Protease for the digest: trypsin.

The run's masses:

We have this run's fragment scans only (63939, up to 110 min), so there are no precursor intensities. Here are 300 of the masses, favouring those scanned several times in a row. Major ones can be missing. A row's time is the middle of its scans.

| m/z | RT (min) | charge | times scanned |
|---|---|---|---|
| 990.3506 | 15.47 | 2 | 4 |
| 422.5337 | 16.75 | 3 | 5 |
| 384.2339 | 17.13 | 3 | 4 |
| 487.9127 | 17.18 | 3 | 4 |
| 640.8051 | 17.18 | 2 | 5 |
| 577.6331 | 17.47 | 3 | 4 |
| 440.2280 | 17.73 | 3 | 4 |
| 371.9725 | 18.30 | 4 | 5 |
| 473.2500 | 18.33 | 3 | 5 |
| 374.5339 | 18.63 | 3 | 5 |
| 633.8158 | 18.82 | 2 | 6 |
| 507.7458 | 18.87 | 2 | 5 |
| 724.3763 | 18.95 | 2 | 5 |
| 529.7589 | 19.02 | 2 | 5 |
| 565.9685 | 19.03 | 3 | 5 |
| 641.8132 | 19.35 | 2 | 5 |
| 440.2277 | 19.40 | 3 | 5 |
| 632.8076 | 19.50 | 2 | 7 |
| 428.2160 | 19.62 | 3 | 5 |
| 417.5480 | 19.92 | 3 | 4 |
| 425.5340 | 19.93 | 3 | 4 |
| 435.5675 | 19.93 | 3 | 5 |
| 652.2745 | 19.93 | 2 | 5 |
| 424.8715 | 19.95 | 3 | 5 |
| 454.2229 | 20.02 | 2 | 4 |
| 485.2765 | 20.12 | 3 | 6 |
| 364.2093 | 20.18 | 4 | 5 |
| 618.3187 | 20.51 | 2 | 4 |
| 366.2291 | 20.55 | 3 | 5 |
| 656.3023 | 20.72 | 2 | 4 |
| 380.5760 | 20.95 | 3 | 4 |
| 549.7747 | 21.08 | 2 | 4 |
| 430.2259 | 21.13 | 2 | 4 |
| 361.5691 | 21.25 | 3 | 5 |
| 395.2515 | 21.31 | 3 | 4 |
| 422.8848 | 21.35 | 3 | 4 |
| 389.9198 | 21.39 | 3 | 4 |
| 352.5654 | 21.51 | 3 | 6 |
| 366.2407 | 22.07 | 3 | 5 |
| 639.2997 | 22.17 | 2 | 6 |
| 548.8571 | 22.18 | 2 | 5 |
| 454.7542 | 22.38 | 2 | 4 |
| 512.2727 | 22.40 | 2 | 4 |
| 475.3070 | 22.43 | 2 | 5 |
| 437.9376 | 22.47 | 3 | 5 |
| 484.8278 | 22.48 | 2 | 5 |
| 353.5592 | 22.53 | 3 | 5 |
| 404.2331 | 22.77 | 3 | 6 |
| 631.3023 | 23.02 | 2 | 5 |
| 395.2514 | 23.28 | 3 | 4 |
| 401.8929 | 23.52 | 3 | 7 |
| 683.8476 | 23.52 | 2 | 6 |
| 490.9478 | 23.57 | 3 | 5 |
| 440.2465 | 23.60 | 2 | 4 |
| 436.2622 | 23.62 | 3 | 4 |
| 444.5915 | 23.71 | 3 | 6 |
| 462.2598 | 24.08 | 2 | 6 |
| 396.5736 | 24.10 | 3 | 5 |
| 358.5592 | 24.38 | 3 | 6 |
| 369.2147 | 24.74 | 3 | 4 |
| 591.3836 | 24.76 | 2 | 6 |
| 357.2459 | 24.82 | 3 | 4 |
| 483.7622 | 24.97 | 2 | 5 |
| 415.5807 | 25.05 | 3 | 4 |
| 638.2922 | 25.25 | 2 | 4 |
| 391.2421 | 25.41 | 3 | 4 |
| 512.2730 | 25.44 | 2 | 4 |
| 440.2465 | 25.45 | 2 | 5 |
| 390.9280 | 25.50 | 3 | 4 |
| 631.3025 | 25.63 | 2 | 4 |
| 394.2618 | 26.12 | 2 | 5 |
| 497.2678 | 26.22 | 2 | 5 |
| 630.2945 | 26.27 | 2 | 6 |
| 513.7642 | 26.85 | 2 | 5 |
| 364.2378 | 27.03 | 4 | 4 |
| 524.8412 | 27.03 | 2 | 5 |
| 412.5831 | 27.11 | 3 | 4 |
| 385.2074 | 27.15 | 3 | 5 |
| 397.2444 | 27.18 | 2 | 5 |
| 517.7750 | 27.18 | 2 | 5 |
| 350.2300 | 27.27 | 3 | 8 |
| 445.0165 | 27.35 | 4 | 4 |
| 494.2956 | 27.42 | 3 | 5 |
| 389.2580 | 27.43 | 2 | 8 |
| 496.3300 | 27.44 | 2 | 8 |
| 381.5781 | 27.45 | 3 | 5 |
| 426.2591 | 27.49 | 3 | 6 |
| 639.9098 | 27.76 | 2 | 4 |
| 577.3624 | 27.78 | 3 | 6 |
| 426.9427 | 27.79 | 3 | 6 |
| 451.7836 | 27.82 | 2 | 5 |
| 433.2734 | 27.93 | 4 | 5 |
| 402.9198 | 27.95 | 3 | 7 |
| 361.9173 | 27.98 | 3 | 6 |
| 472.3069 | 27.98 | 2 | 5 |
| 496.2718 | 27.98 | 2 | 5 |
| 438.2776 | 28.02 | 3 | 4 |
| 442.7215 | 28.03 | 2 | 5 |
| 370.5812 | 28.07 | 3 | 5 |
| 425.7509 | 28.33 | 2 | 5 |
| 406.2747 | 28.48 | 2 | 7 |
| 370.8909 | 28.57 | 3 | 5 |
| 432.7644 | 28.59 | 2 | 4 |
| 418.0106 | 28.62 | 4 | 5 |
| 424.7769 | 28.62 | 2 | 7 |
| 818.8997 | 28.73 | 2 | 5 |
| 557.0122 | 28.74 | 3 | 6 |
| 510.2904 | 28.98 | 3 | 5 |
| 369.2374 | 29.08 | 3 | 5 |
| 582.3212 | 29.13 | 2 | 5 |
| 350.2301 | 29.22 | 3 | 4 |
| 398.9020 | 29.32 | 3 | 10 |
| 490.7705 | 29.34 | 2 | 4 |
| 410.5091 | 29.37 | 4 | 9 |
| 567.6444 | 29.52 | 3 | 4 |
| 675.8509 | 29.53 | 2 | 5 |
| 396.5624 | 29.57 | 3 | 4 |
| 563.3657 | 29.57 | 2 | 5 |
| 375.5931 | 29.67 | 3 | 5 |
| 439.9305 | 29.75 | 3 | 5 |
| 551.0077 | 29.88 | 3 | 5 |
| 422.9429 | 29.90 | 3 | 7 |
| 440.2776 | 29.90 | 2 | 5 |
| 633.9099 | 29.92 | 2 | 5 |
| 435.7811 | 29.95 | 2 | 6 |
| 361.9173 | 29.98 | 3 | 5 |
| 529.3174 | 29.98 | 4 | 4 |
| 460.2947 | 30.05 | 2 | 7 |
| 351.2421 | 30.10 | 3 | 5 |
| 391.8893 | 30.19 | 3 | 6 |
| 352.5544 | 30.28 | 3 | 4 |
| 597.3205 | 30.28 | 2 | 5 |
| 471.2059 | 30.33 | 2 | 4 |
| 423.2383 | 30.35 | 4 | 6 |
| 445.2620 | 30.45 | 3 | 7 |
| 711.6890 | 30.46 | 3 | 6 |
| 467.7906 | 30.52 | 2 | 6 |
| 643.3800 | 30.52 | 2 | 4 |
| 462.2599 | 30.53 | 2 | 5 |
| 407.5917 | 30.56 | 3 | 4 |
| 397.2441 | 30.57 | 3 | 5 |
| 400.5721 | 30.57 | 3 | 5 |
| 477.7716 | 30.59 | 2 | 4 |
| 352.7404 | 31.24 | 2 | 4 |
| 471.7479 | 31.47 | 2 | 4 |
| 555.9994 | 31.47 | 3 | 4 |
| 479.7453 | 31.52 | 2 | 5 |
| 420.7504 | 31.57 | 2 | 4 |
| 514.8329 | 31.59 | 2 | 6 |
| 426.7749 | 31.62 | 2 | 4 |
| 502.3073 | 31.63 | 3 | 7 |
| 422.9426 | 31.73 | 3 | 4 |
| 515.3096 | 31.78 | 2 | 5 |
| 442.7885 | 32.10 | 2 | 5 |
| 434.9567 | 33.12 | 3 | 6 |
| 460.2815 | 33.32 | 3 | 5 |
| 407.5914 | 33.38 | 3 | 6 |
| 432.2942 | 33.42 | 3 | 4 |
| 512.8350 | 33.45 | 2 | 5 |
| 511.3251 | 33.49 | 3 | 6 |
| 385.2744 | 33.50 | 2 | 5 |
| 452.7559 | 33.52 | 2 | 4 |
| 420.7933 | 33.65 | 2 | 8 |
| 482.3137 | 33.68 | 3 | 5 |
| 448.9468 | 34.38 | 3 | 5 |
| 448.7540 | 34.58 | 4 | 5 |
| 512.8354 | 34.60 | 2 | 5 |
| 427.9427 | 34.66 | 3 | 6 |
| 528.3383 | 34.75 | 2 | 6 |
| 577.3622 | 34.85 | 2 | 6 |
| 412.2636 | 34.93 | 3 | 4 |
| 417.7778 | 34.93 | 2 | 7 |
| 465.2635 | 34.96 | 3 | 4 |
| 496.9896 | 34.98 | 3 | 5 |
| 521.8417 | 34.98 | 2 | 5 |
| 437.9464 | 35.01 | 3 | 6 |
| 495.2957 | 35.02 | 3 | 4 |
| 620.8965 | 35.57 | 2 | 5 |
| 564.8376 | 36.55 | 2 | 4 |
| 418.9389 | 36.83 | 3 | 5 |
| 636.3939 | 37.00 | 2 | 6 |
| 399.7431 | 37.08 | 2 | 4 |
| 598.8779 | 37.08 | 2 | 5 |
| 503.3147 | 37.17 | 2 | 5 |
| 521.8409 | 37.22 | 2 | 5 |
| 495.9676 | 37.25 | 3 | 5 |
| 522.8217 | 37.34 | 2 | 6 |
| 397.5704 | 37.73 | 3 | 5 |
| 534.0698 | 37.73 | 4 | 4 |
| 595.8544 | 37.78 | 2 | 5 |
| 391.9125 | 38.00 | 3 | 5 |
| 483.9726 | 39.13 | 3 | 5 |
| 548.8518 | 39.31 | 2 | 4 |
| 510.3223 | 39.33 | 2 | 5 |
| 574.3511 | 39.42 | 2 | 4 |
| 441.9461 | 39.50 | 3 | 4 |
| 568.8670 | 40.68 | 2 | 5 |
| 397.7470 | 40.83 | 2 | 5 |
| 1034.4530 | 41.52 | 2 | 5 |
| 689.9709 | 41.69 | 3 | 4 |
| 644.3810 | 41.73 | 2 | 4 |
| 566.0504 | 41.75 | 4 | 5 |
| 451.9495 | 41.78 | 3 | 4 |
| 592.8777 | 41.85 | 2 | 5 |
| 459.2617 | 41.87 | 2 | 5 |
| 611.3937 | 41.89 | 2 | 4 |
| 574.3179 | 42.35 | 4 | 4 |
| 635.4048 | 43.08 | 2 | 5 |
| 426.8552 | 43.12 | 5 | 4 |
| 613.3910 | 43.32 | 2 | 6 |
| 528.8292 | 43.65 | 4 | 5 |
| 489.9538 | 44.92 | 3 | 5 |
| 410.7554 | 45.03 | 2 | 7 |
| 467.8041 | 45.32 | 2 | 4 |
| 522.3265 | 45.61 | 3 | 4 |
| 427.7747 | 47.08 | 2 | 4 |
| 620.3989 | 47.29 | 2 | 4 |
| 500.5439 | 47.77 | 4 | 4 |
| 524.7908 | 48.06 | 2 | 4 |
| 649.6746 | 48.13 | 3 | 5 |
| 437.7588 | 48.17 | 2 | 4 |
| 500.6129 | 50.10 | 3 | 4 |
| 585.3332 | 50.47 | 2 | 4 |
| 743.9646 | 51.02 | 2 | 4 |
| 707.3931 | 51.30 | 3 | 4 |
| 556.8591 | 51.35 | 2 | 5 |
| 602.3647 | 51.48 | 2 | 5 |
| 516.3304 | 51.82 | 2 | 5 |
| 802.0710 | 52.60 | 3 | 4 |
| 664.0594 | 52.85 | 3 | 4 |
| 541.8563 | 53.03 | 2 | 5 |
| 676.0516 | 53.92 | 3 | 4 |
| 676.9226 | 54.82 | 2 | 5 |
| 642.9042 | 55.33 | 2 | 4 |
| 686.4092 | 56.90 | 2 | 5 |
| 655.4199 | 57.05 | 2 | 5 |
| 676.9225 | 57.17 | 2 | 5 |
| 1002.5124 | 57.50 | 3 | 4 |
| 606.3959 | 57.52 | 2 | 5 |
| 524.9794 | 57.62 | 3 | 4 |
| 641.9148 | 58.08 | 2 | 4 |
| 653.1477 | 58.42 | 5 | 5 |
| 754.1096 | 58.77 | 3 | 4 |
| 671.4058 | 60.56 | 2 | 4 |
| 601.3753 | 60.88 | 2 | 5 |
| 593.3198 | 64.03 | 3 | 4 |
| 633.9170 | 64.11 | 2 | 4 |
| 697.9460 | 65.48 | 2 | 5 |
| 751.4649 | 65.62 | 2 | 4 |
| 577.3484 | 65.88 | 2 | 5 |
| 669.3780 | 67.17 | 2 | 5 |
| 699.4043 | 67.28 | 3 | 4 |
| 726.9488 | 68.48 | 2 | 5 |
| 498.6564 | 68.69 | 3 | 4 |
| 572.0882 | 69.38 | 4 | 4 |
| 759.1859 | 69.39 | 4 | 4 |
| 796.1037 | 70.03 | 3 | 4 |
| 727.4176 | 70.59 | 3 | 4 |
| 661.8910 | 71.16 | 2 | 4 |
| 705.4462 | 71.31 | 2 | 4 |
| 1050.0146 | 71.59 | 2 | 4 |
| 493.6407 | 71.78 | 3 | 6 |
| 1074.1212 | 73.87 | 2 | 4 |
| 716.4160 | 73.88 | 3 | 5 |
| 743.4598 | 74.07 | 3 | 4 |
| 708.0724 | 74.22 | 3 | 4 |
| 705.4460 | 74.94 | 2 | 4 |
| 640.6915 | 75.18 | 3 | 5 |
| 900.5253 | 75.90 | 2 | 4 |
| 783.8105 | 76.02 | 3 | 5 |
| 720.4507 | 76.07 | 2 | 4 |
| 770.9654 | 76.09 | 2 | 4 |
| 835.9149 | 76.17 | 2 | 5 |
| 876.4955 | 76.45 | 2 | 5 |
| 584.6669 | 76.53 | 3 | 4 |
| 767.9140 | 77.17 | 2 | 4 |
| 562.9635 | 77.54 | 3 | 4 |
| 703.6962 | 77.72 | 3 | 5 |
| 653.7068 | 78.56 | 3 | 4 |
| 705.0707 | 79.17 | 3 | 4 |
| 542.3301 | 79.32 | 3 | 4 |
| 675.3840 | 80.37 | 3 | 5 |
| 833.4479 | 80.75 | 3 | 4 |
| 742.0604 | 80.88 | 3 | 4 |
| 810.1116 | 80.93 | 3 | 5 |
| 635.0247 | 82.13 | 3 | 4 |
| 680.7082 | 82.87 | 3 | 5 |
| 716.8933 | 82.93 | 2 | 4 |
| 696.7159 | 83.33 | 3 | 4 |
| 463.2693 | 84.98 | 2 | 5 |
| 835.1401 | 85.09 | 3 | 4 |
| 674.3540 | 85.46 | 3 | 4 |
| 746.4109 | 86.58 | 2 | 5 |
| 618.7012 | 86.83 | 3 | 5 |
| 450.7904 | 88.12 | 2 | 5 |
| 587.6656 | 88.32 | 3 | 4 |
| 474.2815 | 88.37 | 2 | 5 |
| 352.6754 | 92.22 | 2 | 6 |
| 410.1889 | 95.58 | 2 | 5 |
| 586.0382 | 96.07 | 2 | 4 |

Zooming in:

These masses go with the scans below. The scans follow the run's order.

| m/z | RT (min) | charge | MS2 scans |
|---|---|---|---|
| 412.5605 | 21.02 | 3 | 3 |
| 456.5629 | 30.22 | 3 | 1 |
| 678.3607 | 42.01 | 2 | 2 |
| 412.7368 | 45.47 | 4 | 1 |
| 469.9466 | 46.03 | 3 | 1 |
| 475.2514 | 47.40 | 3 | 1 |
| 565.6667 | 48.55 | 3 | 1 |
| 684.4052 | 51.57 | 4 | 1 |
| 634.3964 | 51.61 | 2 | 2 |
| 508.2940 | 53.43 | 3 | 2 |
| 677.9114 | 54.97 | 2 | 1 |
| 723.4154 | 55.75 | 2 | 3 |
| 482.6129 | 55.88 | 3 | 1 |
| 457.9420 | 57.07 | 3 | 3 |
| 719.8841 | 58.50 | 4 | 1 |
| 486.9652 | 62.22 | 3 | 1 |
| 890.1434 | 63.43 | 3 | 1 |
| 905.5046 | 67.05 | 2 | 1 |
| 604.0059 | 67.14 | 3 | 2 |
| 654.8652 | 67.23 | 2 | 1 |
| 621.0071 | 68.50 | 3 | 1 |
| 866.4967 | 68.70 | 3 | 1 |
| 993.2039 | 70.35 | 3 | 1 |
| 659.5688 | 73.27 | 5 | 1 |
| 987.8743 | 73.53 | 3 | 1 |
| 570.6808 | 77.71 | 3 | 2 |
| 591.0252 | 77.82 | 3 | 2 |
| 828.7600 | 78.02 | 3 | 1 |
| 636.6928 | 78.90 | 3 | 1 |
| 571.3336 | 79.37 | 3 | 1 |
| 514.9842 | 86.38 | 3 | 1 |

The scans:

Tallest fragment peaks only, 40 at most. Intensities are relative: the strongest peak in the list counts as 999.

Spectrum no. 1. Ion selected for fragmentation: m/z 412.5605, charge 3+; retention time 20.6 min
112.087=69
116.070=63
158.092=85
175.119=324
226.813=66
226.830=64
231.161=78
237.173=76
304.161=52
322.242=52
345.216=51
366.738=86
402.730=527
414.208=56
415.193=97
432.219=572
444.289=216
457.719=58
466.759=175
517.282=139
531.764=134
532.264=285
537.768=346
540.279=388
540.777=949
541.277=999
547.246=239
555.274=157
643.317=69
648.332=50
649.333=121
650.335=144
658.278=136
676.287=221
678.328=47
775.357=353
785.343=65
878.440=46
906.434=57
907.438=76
Possible sequences:
1. (tmtpro)-RVEDQER (confidence 0.99)
Marked peaks: 112.09 Imm-R-NH3, 158.09 y1-NH3, 175.12 y1, 231.16 b1(2+), 304.16 y2, 345.22 b3(2+), 402.73 b4(2+), 414.21 y3-H2O, 415.19 y3-NH3, 432.22 y3, 466.76 b5(2+), 547.25 y4, 658.28 y5-H2O, 676.29 y5, 775.36 y6

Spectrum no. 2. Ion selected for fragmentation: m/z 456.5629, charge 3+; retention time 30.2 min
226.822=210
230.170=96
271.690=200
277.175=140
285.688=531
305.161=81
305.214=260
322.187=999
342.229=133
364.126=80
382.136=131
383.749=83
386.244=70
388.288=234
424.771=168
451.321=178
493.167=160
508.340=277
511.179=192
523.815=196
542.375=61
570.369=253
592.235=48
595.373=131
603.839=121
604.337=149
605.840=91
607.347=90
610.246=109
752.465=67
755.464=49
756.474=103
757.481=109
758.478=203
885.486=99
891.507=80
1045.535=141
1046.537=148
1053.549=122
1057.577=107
Possible sequences:
1. EDHEVYSGK(tmtpro) (confidence 0.99)
Marked peaks: 305.21 tag ion, 364.13 b3-H2O, 382.14 b3, 451.32 y1, 493.17 b4-H2O, 508.34 y2, 511.18 b4, 592.24 b5-H2O, 595.37 y3, 610.25 b5

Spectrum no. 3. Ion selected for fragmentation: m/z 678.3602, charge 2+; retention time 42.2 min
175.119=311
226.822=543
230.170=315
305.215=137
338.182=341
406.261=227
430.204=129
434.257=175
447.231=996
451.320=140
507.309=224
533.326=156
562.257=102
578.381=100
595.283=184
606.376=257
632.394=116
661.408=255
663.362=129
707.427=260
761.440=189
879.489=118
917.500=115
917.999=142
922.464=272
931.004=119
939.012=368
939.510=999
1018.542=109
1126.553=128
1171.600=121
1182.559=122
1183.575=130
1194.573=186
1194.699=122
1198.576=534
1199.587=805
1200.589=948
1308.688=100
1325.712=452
Possible sequences:
1. (tmtpro)-EVVEQEYR (confidence 0.99)
Marked peaks: 175.12 y1, 305.22 tag ion, 338.18 y2, 406.26 a1, 434.26 b1, 533.33 b2, 595.28 y4, 632.39 b3, 761.44 b4, 922.46 y7, 1018.54 b6

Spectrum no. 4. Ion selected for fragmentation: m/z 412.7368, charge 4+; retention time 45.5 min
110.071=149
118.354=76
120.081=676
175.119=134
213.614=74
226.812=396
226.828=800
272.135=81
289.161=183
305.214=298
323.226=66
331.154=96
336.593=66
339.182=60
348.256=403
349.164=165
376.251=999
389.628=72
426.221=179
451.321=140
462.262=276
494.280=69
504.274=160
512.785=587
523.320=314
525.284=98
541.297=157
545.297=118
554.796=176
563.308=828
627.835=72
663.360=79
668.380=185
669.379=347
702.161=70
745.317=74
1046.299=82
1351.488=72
Possible sequences:
1. (tmtpro)-AFTTLREVHNR (confidence 0.99)
Marked peaks: 110.07 Imm-H, 120.08 Imm-F, 175.12 y1, 213.61 y3(2+), 272.14 y2-NH3, 289.16 y2, 305.21 tag ion, 348.26 a1, 376.25 b1, 426.22 y3, 462.26 y7(2+), 504.27 y8-NH3(2+), 512.79 y8(2+), 523.32 b2, 525.28 y4, 554.80 y9-NH3(2+), 563.31 y9(2+), 627.84 y10-H2O(2+)

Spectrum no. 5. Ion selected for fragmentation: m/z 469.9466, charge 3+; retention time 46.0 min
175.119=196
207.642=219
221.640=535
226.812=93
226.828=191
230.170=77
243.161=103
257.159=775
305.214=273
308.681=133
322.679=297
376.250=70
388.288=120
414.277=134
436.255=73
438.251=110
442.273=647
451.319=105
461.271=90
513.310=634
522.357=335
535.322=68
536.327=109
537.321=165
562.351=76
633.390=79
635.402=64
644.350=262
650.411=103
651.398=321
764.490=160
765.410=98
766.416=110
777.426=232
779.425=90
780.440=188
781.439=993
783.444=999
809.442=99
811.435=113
Possible sequences:
1. (tmtpro)-HAMLEK(tmtpro)A (confidence 0.98)
Marked peaks: 221.64 b1(2+), 257.16 b2(2+), 305.21 tag ion, 322.68 b3(2+), 414.28 a1, 442.27 b1, 513.31 b2, 522.36 y2, 562.35 int EK(tmtpro), 633.39 y3-H2O, 644.35 b3, 651.40 y3, 764.49 y4

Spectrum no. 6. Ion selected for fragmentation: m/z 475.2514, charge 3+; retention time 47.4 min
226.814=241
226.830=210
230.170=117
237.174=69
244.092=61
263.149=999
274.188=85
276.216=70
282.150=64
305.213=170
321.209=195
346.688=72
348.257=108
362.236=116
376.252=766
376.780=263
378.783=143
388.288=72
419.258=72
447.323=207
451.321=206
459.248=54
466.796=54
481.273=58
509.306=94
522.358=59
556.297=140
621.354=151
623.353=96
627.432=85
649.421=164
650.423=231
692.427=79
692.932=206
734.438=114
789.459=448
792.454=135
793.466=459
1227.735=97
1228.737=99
Possible sequences:
1. (tmtpro)-GFNSGTPFHR (confidence 0.90)
Marked peaks: 305.21 tag ion, 362.24 b1, 459.25 y3, 509.31 b2, 556.30 y4, 623.35 b3

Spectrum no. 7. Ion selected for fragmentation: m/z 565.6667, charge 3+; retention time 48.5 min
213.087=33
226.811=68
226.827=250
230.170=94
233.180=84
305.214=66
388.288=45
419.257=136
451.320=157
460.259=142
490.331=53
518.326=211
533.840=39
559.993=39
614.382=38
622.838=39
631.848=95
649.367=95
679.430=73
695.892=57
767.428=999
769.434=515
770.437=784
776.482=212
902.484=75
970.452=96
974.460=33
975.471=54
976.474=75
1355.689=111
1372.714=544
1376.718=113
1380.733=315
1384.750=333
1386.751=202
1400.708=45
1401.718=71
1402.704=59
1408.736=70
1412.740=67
Possible sequences:
1. (tmtpro)-NVMNRPDIK(tmtpro) (confidence 0.99)
Marked peaks: 305.21 tag ion, 419.26 b1, 451.32 y1, 460.26 b5(2+), 490.33 a2, 518.33 b2, 559.99 precursor-NH3(3+), 622.84 b8(2+), 649.37 b3, 679.43 y3, 776.48 y4, 902.48 b5-NH3

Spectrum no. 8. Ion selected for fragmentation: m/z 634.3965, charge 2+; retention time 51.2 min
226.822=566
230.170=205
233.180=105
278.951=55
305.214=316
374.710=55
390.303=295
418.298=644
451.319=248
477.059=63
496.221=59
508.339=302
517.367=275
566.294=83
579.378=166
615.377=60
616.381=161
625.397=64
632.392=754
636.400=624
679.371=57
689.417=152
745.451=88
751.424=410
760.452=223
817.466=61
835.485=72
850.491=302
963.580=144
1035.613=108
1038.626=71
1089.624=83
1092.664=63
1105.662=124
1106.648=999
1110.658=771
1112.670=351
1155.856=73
Possible sequences:
1. (tmtpro)-LVDGAGK(tmtpro) (confidence 0.99)
Marked peaks: 305.21 tag ion, 390.30 a1, 418.30 b1, 451.32 y1, 508.34 y2, 517.37 b2, 579.38 y3, 625.40 precursor-H2O(2+), 632.39 b3, 636.40 y4, 689.42 b4, 751.42 y5, 760.45 b5, 817.47 b6, 850.49 y6

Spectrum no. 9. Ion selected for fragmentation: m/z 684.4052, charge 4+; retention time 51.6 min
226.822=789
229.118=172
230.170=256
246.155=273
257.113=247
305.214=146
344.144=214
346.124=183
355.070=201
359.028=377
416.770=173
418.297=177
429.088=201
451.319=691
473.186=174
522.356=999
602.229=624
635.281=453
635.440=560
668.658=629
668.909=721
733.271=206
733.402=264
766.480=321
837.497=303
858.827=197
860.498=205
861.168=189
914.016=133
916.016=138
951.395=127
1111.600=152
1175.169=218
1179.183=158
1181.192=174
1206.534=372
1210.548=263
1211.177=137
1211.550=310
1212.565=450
Possible sequences: no confident match

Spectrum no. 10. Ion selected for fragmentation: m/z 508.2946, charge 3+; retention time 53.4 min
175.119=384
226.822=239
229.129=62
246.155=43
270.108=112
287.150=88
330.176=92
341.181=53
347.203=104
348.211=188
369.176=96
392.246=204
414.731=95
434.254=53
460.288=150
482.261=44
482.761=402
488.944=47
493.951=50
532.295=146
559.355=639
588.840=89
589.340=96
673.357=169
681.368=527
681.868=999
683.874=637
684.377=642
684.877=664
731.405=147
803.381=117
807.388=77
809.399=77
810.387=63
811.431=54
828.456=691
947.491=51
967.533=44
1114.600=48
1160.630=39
Possible sequences:
1. (tmtpro)-SFRPGDVITAR (confidence 0.99)
Marked peaks: 175.12 y1, 229.13 y2-NH3, 246.16 y2, 270.11 int PGD, 330.18 y3-NH3, 347.20 y3, 348.21 b3(2+), 369.18 int PGDV, 392.25 b1, 414.73 y8(2+), 460.29 y4, 482.26 int PGDVI, 482.76 b6(2+), 532.30 b7(2+), 559.36 y5, 588.84 b8(2+), 589.34 b8(2+)+i, 731.41 y7, 811.43 y8-NH3, 828.46 y8, 947.49 b6-NH3, 967.53 y9-NH3, 1114.60 y10-NH3

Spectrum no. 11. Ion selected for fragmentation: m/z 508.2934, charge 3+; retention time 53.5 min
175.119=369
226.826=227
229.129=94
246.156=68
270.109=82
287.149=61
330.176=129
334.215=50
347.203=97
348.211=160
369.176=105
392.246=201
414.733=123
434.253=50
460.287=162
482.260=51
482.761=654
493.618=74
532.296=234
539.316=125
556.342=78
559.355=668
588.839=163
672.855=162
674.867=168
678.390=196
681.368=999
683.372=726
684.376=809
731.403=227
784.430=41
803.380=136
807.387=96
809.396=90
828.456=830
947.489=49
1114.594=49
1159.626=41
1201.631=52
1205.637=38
Same precursor as scan 10 and at about the same time. Shared peaks include that scan's y1, y2, y3, y4, y5, y7, y8 and y8(2+).
Possible sequences:
1. (tmtpro)-SFRPGDVITAR (confidence 0.99)
Marked peaks: 175.12 y1, 229.13 y2-NH3, 246.16 y2, 270.11 int PGD, 330.18 y3-NH3, 347.20 y3, 348.21 b3(2+), 369.18 int PGDV, 392.25 b1, 414.73 y8(2+), 460.29 y4, 482.26 int PGDVI, 482.76 b6(2+), 532.30 b7(2+), 539.32 b2, 559.36 y5, 588.84 b8(2+), 678.39 b3-NH3, 731.40 y7, 828.46 y8, 947.49 b6-NH3, 1114.59 y10-NH3

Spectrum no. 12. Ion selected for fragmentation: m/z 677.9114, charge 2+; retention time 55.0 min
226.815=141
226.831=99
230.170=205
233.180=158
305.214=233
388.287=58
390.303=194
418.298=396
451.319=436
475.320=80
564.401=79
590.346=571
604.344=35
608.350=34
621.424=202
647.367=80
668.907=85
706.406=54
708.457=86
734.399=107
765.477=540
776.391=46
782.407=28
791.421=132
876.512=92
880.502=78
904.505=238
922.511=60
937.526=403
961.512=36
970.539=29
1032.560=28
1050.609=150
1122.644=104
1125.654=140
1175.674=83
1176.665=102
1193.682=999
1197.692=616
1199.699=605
Possible sequences:
1. (tmtpro)-LGDGSGLK(tmtpro) (confidence 0.99)
Marked peaks: 305.21 tag ion, 390.30 a1, 418.30 b1, 451.32 y1, 475.32 b2, 564.40 y2, 590.35 b3, 621.42 y3, 647.37 b4, 668.91 precursor-H2O(2+), 706.41 a5, 708.46 y4, 734.40 b5, 765.48 y5, 791.42 b6, 876.51 a7, 880.50 y6, 904.51 b7, 937.53 y7

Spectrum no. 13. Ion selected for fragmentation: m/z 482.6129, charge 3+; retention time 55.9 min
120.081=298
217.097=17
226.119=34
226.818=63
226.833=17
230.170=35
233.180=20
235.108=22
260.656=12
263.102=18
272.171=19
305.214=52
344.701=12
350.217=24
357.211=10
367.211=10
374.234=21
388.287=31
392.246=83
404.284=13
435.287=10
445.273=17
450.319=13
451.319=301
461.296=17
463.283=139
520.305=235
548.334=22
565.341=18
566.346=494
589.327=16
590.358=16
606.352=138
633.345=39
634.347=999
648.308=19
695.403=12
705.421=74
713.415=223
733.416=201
Possible sequences:
1. (tmtpro)-SAGNVFDK(tmtpro) (confidence 0.99)
Marked peaks: 120.08 Imm-F, 235.11 int FD-CO, 263.10 int FD, 305.21 tag ion, 357.21 y3(2+), 392.25 b1, 435.29 a2, 445.27 b2-H2O, 451.32 y1, 463.28 b2, 520.31 b3, 548.33 y2-H2O, 566.35 y2, 606.35 a4, 634.35 b4, 695.40 y3-H2O, 705.42 a5, 713.42 y3, 733.42 b5

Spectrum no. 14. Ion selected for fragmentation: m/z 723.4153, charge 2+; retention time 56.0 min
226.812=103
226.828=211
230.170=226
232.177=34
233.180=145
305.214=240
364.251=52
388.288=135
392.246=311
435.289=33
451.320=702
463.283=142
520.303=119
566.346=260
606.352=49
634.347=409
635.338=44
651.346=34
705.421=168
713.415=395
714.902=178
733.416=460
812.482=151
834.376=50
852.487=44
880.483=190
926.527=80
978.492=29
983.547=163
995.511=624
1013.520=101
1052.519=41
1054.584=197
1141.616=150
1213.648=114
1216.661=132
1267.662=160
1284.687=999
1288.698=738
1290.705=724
Same neutral mass as scan 13, in a different charge state and at about the same time. Recurring here: scan 13's b1, b2, b3, b4, b5, y1, y2 and y3.
Possible sequences:
1. (tmtpro)-SAGNVFDK(tmtpro) (confidence 0.99)
Marked peaks: 305.21 tag ion, 364.25 a1, 392.25 b1, 435.29 a2, 451.32 y1, 463.28 b2, 520.30 b3, 566.35 y2, 606.35 a4, 634.35 b4, 705.42 a5, 713.42 y3, 714.90 precursor-NH3(2+), 733.42 b5, 812.48 y4, 852.49 a6, 880.48 b6, 926.53 y5, 978.49 b7-NH3, 983.55 y6, 995.51 b7, 1054.58 y7

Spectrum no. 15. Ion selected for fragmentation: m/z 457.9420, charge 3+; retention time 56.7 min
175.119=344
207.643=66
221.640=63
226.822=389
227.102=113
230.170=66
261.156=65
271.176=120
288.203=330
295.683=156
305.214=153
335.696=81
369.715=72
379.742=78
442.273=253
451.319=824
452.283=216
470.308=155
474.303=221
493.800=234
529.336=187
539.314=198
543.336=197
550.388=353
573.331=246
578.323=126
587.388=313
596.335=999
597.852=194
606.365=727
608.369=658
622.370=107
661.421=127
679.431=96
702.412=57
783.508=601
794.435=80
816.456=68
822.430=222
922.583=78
Possible sequences:
1. (tmtpro)-FSGPEVK(tmtpro) (confidence 0.99)
Marked peaks: 305.21 tag ion, 379.74 y4-H2O(2+), 451.32 y1, 452.28 b1, 539.31 b2, 550.39 y2, 578.32 b3-H2O, 596.34 b3, 661.42 y3-H2O, 679.43 y3, 794.44 a5, 822.43 b5

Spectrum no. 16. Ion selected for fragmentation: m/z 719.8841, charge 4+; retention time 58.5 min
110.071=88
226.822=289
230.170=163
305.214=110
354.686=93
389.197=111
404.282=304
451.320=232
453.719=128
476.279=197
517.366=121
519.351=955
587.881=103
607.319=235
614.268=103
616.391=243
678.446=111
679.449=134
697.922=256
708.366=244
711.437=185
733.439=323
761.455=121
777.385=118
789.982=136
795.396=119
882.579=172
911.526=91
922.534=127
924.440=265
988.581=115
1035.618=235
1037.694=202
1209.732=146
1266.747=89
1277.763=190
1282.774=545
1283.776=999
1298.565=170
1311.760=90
Possible sequences:
1. (tmtpro)-GNMTSEMDGAIAYGHPGK(tmtpro)K(tmtpro) (confidence 0.99)
Marked peaks: 110.07 Imm-H, 305.21 tag ion, 451.32 y1, 476.28 b2, 519.35 y4(2+), 587.88 y5(2+), 607.32 b3, 616.39 y6(2+), 697.92 y7(2+), 708.37 b4, 733.44 y8(2+), 777.39 b5-H2O, 789.98 y9(2+), 795.40 b5, 911.53 y12(2+), 924.44 b6, 1037.69 y4, 1298.57 b10

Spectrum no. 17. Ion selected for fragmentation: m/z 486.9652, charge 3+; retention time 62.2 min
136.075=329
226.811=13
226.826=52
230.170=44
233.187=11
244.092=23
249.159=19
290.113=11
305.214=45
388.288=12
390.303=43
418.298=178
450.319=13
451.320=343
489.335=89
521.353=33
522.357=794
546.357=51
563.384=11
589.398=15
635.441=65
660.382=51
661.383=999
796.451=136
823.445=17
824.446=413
Possible sequences:
1. (tmtpro)-IAGDYIAK(tmtpro) (confidence 0.99)
Marked peaks: 136.08 Imm-Y, 244.09 int AGD, 305.21 tag ion, 390.30 a1, 418.30 b1, 451.32 y1, 489.34 b2, 522.36 y2, 546.36 b3, 635.44 y3, 661.38 b4, 796.45 a5, 824.45 b5

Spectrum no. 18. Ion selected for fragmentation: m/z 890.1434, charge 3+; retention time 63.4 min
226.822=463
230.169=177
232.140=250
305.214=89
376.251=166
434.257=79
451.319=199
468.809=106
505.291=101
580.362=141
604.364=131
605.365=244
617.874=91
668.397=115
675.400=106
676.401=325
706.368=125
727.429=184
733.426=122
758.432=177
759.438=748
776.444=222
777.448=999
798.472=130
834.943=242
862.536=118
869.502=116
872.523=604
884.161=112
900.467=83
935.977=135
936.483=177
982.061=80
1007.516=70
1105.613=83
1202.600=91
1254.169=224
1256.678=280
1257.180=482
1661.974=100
Possible sequences:
1. (tmtpro)-AK(tmtpro)QSPNTMSDMAAFEK(tmtpro) (confidence 0.99)
Marked peaks: 305.21 tag ion, 376.25 b1, 451.32 y1, 468.81 b3(2+), 580.36 y2, 617.87 b6(2+), 668.40 b7(2+), 727.43 y3, 798.47 y4, 834.94 b10(2+), 869.50 y5, 900.47 b11(2+), 935.98 b12(2+), 936.48 b12(2+)+i, 1202.60 y8

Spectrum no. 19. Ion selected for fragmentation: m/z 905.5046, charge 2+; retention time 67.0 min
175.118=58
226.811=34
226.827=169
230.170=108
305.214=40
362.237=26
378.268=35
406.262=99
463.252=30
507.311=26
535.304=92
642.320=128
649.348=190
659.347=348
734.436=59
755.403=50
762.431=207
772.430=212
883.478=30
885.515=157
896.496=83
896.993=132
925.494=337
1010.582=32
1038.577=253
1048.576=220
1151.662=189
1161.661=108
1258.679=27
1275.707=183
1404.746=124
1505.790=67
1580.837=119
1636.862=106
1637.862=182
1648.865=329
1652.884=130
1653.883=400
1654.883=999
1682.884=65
Possible sequences:
1. (tmtpro)-TENLYILPASQTR (confidence 0.99)
Marked peaks: 175.12 y1, 305.21 tag ion, 378.27 a1, 406.26 b1, 507.31 a2, 535.30 b2, 642.32 y6-NH3, 649.35 b3, 659.35 y6, 734.44 a4, 755.40 y7-NH3, 762.43 b4, 772.43 y7, 885.52 y8, 896.50 precursor-H2O(2+), 896.99 precursor-NH3(2+), 925.49 b5, 1010.58 a6, 1038.58 b6, 1048.58 y9, 1151.66 b7, 1161.66 y10, 1258.68 y11-NH3, 1275.71 y11, 1404.75 y12

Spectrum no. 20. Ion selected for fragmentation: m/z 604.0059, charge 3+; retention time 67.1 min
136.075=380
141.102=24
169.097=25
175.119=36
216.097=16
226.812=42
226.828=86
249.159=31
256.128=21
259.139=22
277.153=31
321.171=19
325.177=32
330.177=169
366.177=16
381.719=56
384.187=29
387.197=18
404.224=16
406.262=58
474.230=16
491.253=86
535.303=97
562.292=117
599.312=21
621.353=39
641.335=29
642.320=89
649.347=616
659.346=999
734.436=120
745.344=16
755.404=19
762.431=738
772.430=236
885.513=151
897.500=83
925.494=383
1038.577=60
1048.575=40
Same neutral mass as scan 19, in a different charge state and at about the same time. Recurring here: scan 19's b4, b5, b6, y1, y6, y7, y8 and y9.
Possible sequences:
1. (tmtpro)-TENLYILPASQTR (confidence 0.99)
Marked peaks: 136.08 Imm-Y, 141.10 int PA-CO, 169.10 int PA, 175.12 y1, 216.10 int SQ, 249.16 int LY-CO, 256.13 int PAS, 259.14 y2-NH3, 277.15 int LY, 321.17 y6-H2O(2+), 330.18 y6(2+), 384.19 int PASQ, 387.20 y3-NH3, 404.22 y3, 406.26 b1, 474.23 y4-NH3, 491.25 y4, 535.30 b2, 562.29 y5, 621.35 a3, 641.34 y6-H2O, 642.32 y6-NH3, 649.35 b3, 659.35 y6, 734.44 a4, 755.40 y7-NH3, 762.43 b4, 772.43 y7, 885.51 y8, 897.50 a5, 925.49 b5, 1038.58 b6, 1048.58 y9

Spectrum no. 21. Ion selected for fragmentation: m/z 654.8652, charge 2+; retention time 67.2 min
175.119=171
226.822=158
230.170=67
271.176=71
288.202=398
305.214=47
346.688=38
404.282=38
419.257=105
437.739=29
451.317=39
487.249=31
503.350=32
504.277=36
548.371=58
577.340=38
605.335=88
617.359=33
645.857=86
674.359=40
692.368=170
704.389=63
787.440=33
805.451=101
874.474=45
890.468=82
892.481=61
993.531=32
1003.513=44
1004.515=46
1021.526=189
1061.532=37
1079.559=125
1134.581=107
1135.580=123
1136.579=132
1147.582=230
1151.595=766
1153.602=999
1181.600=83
Possible sequences:
1. (tmtpro)-NWSISELR (confidence 0.99)
Marked peaks: 175.12 y1, 271.18 y2-NH3, 288.20 y2, 305.21 tag ion, 419.26 b1, 487.25 y4-NH3, 504.28 y4, 577.34 a2, 605.34 b2, 617.36 y5, 645.86 precursor-H2O(2+), 674.36 b3-H2O, 692.37 b3, 704.39 y6, 787.44 b4-H2O, 805.45 b4, 874.47 b5-H2O, 890.47 y7, 892.48 b5, 993.53 a6, 1003.51 b6-H2O, 1004.52 b6-H2O+i, 1021.53 b6

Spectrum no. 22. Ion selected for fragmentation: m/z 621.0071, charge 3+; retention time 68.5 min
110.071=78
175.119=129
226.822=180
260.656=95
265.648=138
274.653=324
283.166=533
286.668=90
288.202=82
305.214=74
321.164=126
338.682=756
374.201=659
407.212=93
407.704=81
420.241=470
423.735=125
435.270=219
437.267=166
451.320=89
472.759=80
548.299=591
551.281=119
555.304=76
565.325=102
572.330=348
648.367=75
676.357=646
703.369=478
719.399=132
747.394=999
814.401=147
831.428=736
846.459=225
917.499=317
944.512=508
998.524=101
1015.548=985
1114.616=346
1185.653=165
Possible sequences:
1. (tmtpro)-DQQAVAIQMHFLR (confidence 0.99)
Marked peaks: 110.07 Imm-H, 175.12 y1, 286.67 y4(2+), 288.20 y2, 305.21 tag ion, 407.70 y6-NH3(2+), 420.24 b1, 435.27 y3, 472.76 y7(2+), 548.30 b2, 555.30 y4-NH3, 572.33 y4, 648.37 a3, 676.36 b3, 703.37 y5, 719.40 a4, 747.39 b4, 814.40 y6-NH3, 831.43 y6, 846.46 b5, 917.50 b6, 944.51 y7, 998.52 y8-NH3, 1015.55 y8, 1114.62 y9, 1185.65 y10

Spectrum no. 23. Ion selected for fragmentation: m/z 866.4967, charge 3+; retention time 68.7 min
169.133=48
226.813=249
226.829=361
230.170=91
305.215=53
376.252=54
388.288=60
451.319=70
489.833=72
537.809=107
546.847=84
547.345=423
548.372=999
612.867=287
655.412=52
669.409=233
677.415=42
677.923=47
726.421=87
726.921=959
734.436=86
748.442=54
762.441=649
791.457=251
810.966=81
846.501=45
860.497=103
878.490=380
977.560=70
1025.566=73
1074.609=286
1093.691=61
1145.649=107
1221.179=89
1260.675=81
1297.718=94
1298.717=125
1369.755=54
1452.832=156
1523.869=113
Possible sequences:
1. (tmtpro)-AK(tmtpro)GIDMLDAPVSGGEPK(tmtpro) (confidence 0.99)
Marked peaks: 305.22 tag ion, 376.25 b1, 451.32 y1, 489.83 b4(2+), 537.81 y8(2+), 547.35 b5(2+), 548.37 y2, 612.87 b6(2+), 669.41 b7(2+), 677.42 y3, 726.92 b8(2+), 734.44 y4, 762.44 b9(2+), 791.46 y5, 810.97 b10(2+), 860.50 b11(2+), 878.49 y6, 977.56 y7, 1025.57 b15(2+), 1074.61 y8, 1093.69 b5, 1145.65 y9, 1260.68 y10, 1452.83 b8, 1523.87 b9

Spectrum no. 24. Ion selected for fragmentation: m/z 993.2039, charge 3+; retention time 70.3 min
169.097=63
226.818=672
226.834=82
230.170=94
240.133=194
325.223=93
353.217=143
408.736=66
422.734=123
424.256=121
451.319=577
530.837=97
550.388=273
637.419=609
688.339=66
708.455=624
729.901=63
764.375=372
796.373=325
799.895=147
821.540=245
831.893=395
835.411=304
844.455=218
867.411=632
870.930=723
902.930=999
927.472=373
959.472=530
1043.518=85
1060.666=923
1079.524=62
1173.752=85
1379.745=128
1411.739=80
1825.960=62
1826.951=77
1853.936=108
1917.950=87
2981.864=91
Possible sequences:
1. (tmtpro)-GGGRPDM(ox)AQAGGTDAAALPAALASVK(tmtpro) (confidence 0.99)
Marked peaks: 169.10 int PA, 240.13 int PAA, 353.22 int AALP, 422.73 b6(2+), 424.26 int PAALA, 451.32 y1, 530.84 y8(2+), 550.39 y2, 637.42 y3, 688.34 b12(2+), 708.46 y4, 796.37 b14(2+), 821.54 y5, 831.89 b15(2+), 844.46 b6, 867.41 b16(2+), 902.93 b17(2+), 959.47 b18(2+), 1043.52 b20(2+), 1060.67 y8, 1173.75 y9, 1853.94 b18-CH4SO, 1917.95 b18

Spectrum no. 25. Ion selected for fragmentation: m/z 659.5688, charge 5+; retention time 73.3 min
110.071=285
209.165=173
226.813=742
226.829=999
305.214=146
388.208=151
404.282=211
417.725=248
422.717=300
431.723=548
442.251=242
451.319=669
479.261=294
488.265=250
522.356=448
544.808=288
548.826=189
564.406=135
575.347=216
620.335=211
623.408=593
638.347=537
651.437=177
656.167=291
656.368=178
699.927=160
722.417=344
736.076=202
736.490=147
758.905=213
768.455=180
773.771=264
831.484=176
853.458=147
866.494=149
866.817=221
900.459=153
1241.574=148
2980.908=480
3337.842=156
Possible sequences:
1. (tmtpro)-MTTHSLLIADELEHK(tmtpro)DEASLK(tmtpro) (confidence 0.99)
Marked peaks: 110.07 Imm-H, 305.21 tag ion, 388.21 b4(2+), 422.72 b5-H2O(2+), 431.72 b5(2+), 451.32 y1, 479.26 b6-H2O(2+), 488.27 b6(2+), 544.81 b7(2+), 564.41 y2, 620.34 b3-H2O, 638.35 b3, 651.44 y3, 656.17 precursor-NH3(5+), 656.37 precursor-NH3(5+)+i, 699.93 y7(2+), 736.08 y14(3+), 758.91 b11(2+), 768.46 y8(2+), 773.77 y15(3+)
Looks chimeric with: (tmtpro)-VGNFMDDSAITAK(tmtpro) (3+, m/z 659.69): 522.36 y2, 575.35 b3, 623.41 y3, 722.42 b4, 736.49 y4, 853.46 b5, 1241.57 b9

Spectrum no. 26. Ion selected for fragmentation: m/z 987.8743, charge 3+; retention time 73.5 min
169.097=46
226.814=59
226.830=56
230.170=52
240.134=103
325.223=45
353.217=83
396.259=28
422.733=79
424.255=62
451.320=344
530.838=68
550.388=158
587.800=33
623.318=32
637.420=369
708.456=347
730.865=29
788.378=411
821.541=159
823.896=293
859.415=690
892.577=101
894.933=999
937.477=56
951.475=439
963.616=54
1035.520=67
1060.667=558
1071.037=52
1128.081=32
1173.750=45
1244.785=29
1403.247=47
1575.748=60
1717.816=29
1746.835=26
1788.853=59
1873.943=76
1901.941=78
Relative to scan 24, the neutral mass is about 15.99 Da lighter. Recurring here: that scan's y1, y2, y3, y4, y5, y8, y8(2+) and y9. Shifted by that mass, divided by the ion's charge: that scan's b14(2+) to 788.38, b15(2+) to 823.90, b16(2+) to 859.42, b17(2+) to 894.93, b18 to 1901.94.
Possible sequences:
1. (tmtpro)-GGGRPDMAQAGGTDAAALPAALASVK(tmtpro) (confidence 0.99)
Marked peaks: 169.10 int PA, 240.13 int PAA, 353.22 int AALP, 422.73 b6(2+), 424.26 int PAALA, 451.32 y1, 530.84 y8(2+), 550.39 y2, 587.80 b9(2+), 623.32 b10(2+), 637.42 y3, 708.46 y4, 730.87 b13(2+), 788.38 b14(2+), 821.54 y5, 823.90 b15(2+), 859.42 b16(2+), 892.58 y6, 894.93 b17(2+), 951.48 b18(2+), 963.62 y7, 1035.52 b20(2+), 1060.67 y8, 1071.04 b21(2+), 1173.75 y9, 1244.79 y10, 1575.75 b14, 1717.82 b16, 1788.85 b17, 1873.94 a18, 1901.94 b18

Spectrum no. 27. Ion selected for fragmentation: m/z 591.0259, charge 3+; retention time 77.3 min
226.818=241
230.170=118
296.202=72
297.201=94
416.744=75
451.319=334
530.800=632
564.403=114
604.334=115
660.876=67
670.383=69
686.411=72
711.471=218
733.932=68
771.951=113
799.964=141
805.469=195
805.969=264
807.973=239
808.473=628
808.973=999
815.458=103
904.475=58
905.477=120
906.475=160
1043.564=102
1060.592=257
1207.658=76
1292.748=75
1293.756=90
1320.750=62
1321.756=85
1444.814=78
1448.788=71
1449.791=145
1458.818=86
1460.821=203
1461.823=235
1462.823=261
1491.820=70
Possible sequences:
1. (tmtpro)-LREELDFLK(tmtpro) (confidence 0.98)
Marked peaks: 416.74 b4(2+), 451.32 y1, 530.80 b6(2+), 564.40 y2, 604.33 b7(2+), 660.88 b8(2+), 686.41 b3-NH3, 711.47 y3, 815.46 b4-NH3, 1043.56 b6-NH3, 1060.59 b6, 1207.66 b7, 1292.75 a8, 1293.76 a8+i, 1320.75 b8, 1321.76 b8+i

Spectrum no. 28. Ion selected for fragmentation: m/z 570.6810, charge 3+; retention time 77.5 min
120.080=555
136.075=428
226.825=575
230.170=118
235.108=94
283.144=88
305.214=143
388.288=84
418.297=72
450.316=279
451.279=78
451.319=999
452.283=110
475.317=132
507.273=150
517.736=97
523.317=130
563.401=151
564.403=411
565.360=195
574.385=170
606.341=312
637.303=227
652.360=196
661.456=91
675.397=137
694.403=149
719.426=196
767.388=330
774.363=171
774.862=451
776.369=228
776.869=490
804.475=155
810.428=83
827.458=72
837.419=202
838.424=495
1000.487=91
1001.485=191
Possible sequences:
1. (tmtpro)-GIVETLVNEK(tmtpro) (confidence 0.95)
Marked peaks: 305.21 tag ion, 451.32 y1, 475.32 b2, 574.39 b3, 694.40 y3, 804.48 b5

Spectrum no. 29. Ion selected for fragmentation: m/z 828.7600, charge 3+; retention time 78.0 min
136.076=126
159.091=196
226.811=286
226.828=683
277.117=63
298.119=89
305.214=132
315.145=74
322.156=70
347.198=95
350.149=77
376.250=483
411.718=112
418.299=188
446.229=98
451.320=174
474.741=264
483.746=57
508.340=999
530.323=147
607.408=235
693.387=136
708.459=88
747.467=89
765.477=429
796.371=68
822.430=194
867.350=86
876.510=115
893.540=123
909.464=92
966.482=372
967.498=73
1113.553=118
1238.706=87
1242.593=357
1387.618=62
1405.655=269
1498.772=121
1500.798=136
Possible sequences:
1. (tmtpro)-APGYESGFEYWQGTVGK(tmtpro) (confidence 0.99)
Marked peaks: 136.08 Imm-Y, 159.09 Imm-W, 277.12 int FE, 305.21 tag ion, 315.15 int WQ, 322.16 int YW-CO, 350.15 int YW, 376.25 b1, 451.32 y1, 508.34 y2, 530.32 b3, 607.41 y3, 693.39 b4, 708.46 y4, 747.47 y5-H2O, 765.48 y5, 822.43 b5, 876.51 y6-NH3, 893.54 y6, 909.46 b6, 966.48 b7, 1113.55 b8, 1242.59 b9, 1405.66 b10

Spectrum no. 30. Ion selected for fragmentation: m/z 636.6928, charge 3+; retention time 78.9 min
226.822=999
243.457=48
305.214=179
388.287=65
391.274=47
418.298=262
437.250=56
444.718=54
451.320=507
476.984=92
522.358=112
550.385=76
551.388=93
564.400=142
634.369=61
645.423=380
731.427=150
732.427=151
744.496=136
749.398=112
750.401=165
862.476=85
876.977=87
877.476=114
Possible sequences: no confident match

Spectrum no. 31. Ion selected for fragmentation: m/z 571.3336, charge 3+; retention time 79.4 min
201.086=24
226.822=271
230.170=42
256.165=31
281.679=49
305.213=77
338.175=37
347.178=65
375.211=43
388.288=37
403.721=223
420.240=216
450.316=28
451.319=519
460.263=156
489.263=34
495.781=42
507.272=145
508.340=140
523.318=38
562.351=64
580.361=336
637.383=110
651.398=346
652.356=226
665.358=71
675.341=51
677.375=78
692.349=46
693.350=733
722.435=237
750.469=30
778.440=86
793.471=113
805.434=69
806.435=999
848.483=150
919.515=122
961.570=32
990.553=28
Possible sequences:
1. (tmtpro)-N(deam)SWLLAAAEK(tmtpro) (confidence 0.99)
Marked peaks: 201.09 int AE, 256.17 int LAA, 281.68 y2-H2O(2+), 305.21 tag ion, 420.24 b1, 451.32 y1, 489.26 b2-H2O, 507.27 b2, 562.35 y2-H2O, 580.36 y2, 651.40 y3, 665.36 a3, 675.34 b3-H2O, 693.35 b3, 722.44 y4, 778.44 a4, 793.47 y5, 806.44 b4, 919.52 b5, 990.55 b6

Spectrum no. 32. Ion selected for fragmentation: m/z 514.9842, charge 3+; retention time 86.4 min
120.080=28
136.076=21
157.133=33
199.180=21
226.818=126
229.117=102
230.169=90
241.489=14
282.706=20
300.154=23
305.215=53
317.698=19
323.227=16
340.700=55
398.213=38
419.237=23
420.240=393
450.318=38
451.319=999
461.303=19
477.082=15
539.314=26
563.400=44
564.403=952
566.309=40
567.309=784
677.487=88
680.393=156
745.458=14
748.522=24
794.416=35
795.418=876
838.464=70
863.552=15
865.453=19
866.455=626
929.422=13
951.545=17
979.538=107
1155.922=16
Possible sequences:
1. (tmtpro)-N(deam)FIDAIIK(tmtpro) (confidence 0.99)
Marked peaks: 120.08 Imm-F, 229.12 int ID, 282.71 y2(2+), 300.15 int IDA, 305.22 tag ion, 420.24 b1, 451.32 y1, 539.31 a2, 564.40 y2, 567.31 b2, 677.49 y3, 680.39 b3, 748.52 y4, 795.42 b4, 838.46 a5, 863.55 y5, 866.46 b5, 951.55 a6, 979.54 b6

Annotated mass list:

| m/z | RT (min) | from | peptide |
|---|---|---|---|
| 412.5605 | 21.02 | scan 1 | (tmtpro)-RVEDQER |
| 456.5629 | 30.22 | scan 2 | EDHEVYSGK(tmtpro) |
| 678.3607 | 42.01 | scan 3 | (tmtpro)-EVVEQEYR |
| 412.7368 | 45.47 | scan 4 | (tmtpro)-AFTTLREVHNR |
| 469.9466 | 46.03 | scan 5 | (tmtpro)-HAMLEK(tmtpro)A |
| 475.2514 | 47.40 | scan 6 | (tmtpro)-GFNSGTPFHR |
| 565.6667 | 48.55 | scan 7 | (tmtpro)-NVMNRPDIK(tmtpro) |
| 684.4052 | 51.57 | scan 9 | not assigned |
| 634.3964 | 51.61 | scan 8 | (tmtpro)-LVDGAGK(tmtpro) |
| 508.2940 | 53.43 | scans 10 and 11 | (tmtpro)-SFRPGDVITAR |
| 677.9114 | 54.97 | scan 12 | (tmtpro)-LGDGSGLK(tmtpro) |
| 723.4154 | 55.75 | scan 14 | (tmtpro)-SAGNVFDK(tmtpro) |
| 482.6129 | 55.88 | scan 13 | (tmtpro)-SAGNVFDK(tmtpro) |
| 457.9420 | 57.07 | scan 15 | (tmtpro)-FSGPEVK(tmtpro) |
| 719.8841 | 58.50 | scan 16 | (tmtpro)-GNMTSEMDGAIAYGHPGK(tmtpro)K(tmtpro) |
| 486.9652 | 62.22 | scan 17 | (tmtpro)-IAGDYIAK(tmtpro) |
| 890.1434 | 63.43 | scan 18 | (tmtpro)-AK(tmtpro)QSPNTMSDMAAFEK(tmtpro) |
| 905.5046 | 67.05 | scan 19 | (tmtpro)-TENLYILPASQTR |
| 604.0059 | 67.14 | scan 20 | (tmtpro)-TENLYILPASQTR |
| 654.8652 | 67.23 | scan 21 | (tmtpro)-NWSISELR |
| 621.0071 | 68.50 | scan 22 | (tmtpro)-DQQAVAIQMHFLR |
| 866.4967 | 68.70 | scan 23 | (tmtpro)-AK(tmtpro)GIDMLDAPVSGGEPK(tmtpro) |
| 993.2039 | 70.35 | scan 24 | (tmtpro)-GGGRPDM(ox)AQAGGTDAAALPAALASVK(tmtpro) |
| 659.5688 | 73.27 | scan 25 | (tmtpro)-MTTHSLLIADELEHK(tmtpro)DEASLK(tmtpro) |
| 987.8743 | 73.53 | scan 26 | (tmtpro)-GGGRPDMAQAGGTDAAALPAALASVK(tmtpro) |
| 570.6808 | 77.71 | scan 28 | (tmtpro)-GIVETLVNEK(tmtpro) |
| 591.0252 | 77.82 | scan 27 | (tmtpro)-LREELDFLK(tmtpro) |
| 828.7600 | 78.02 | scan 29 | (tmtpro)-APGYESGFEYWQGTVGK(tmtpro) |
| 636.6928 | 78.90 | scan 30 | not assigned |
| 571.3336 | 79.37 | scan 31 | (tmtpro)-N(deam)SWLLAAAEK(tmtpro) |
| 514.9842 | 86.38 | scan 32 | (tmtpro)-N(deam)FIDAIIK(tmtpro) |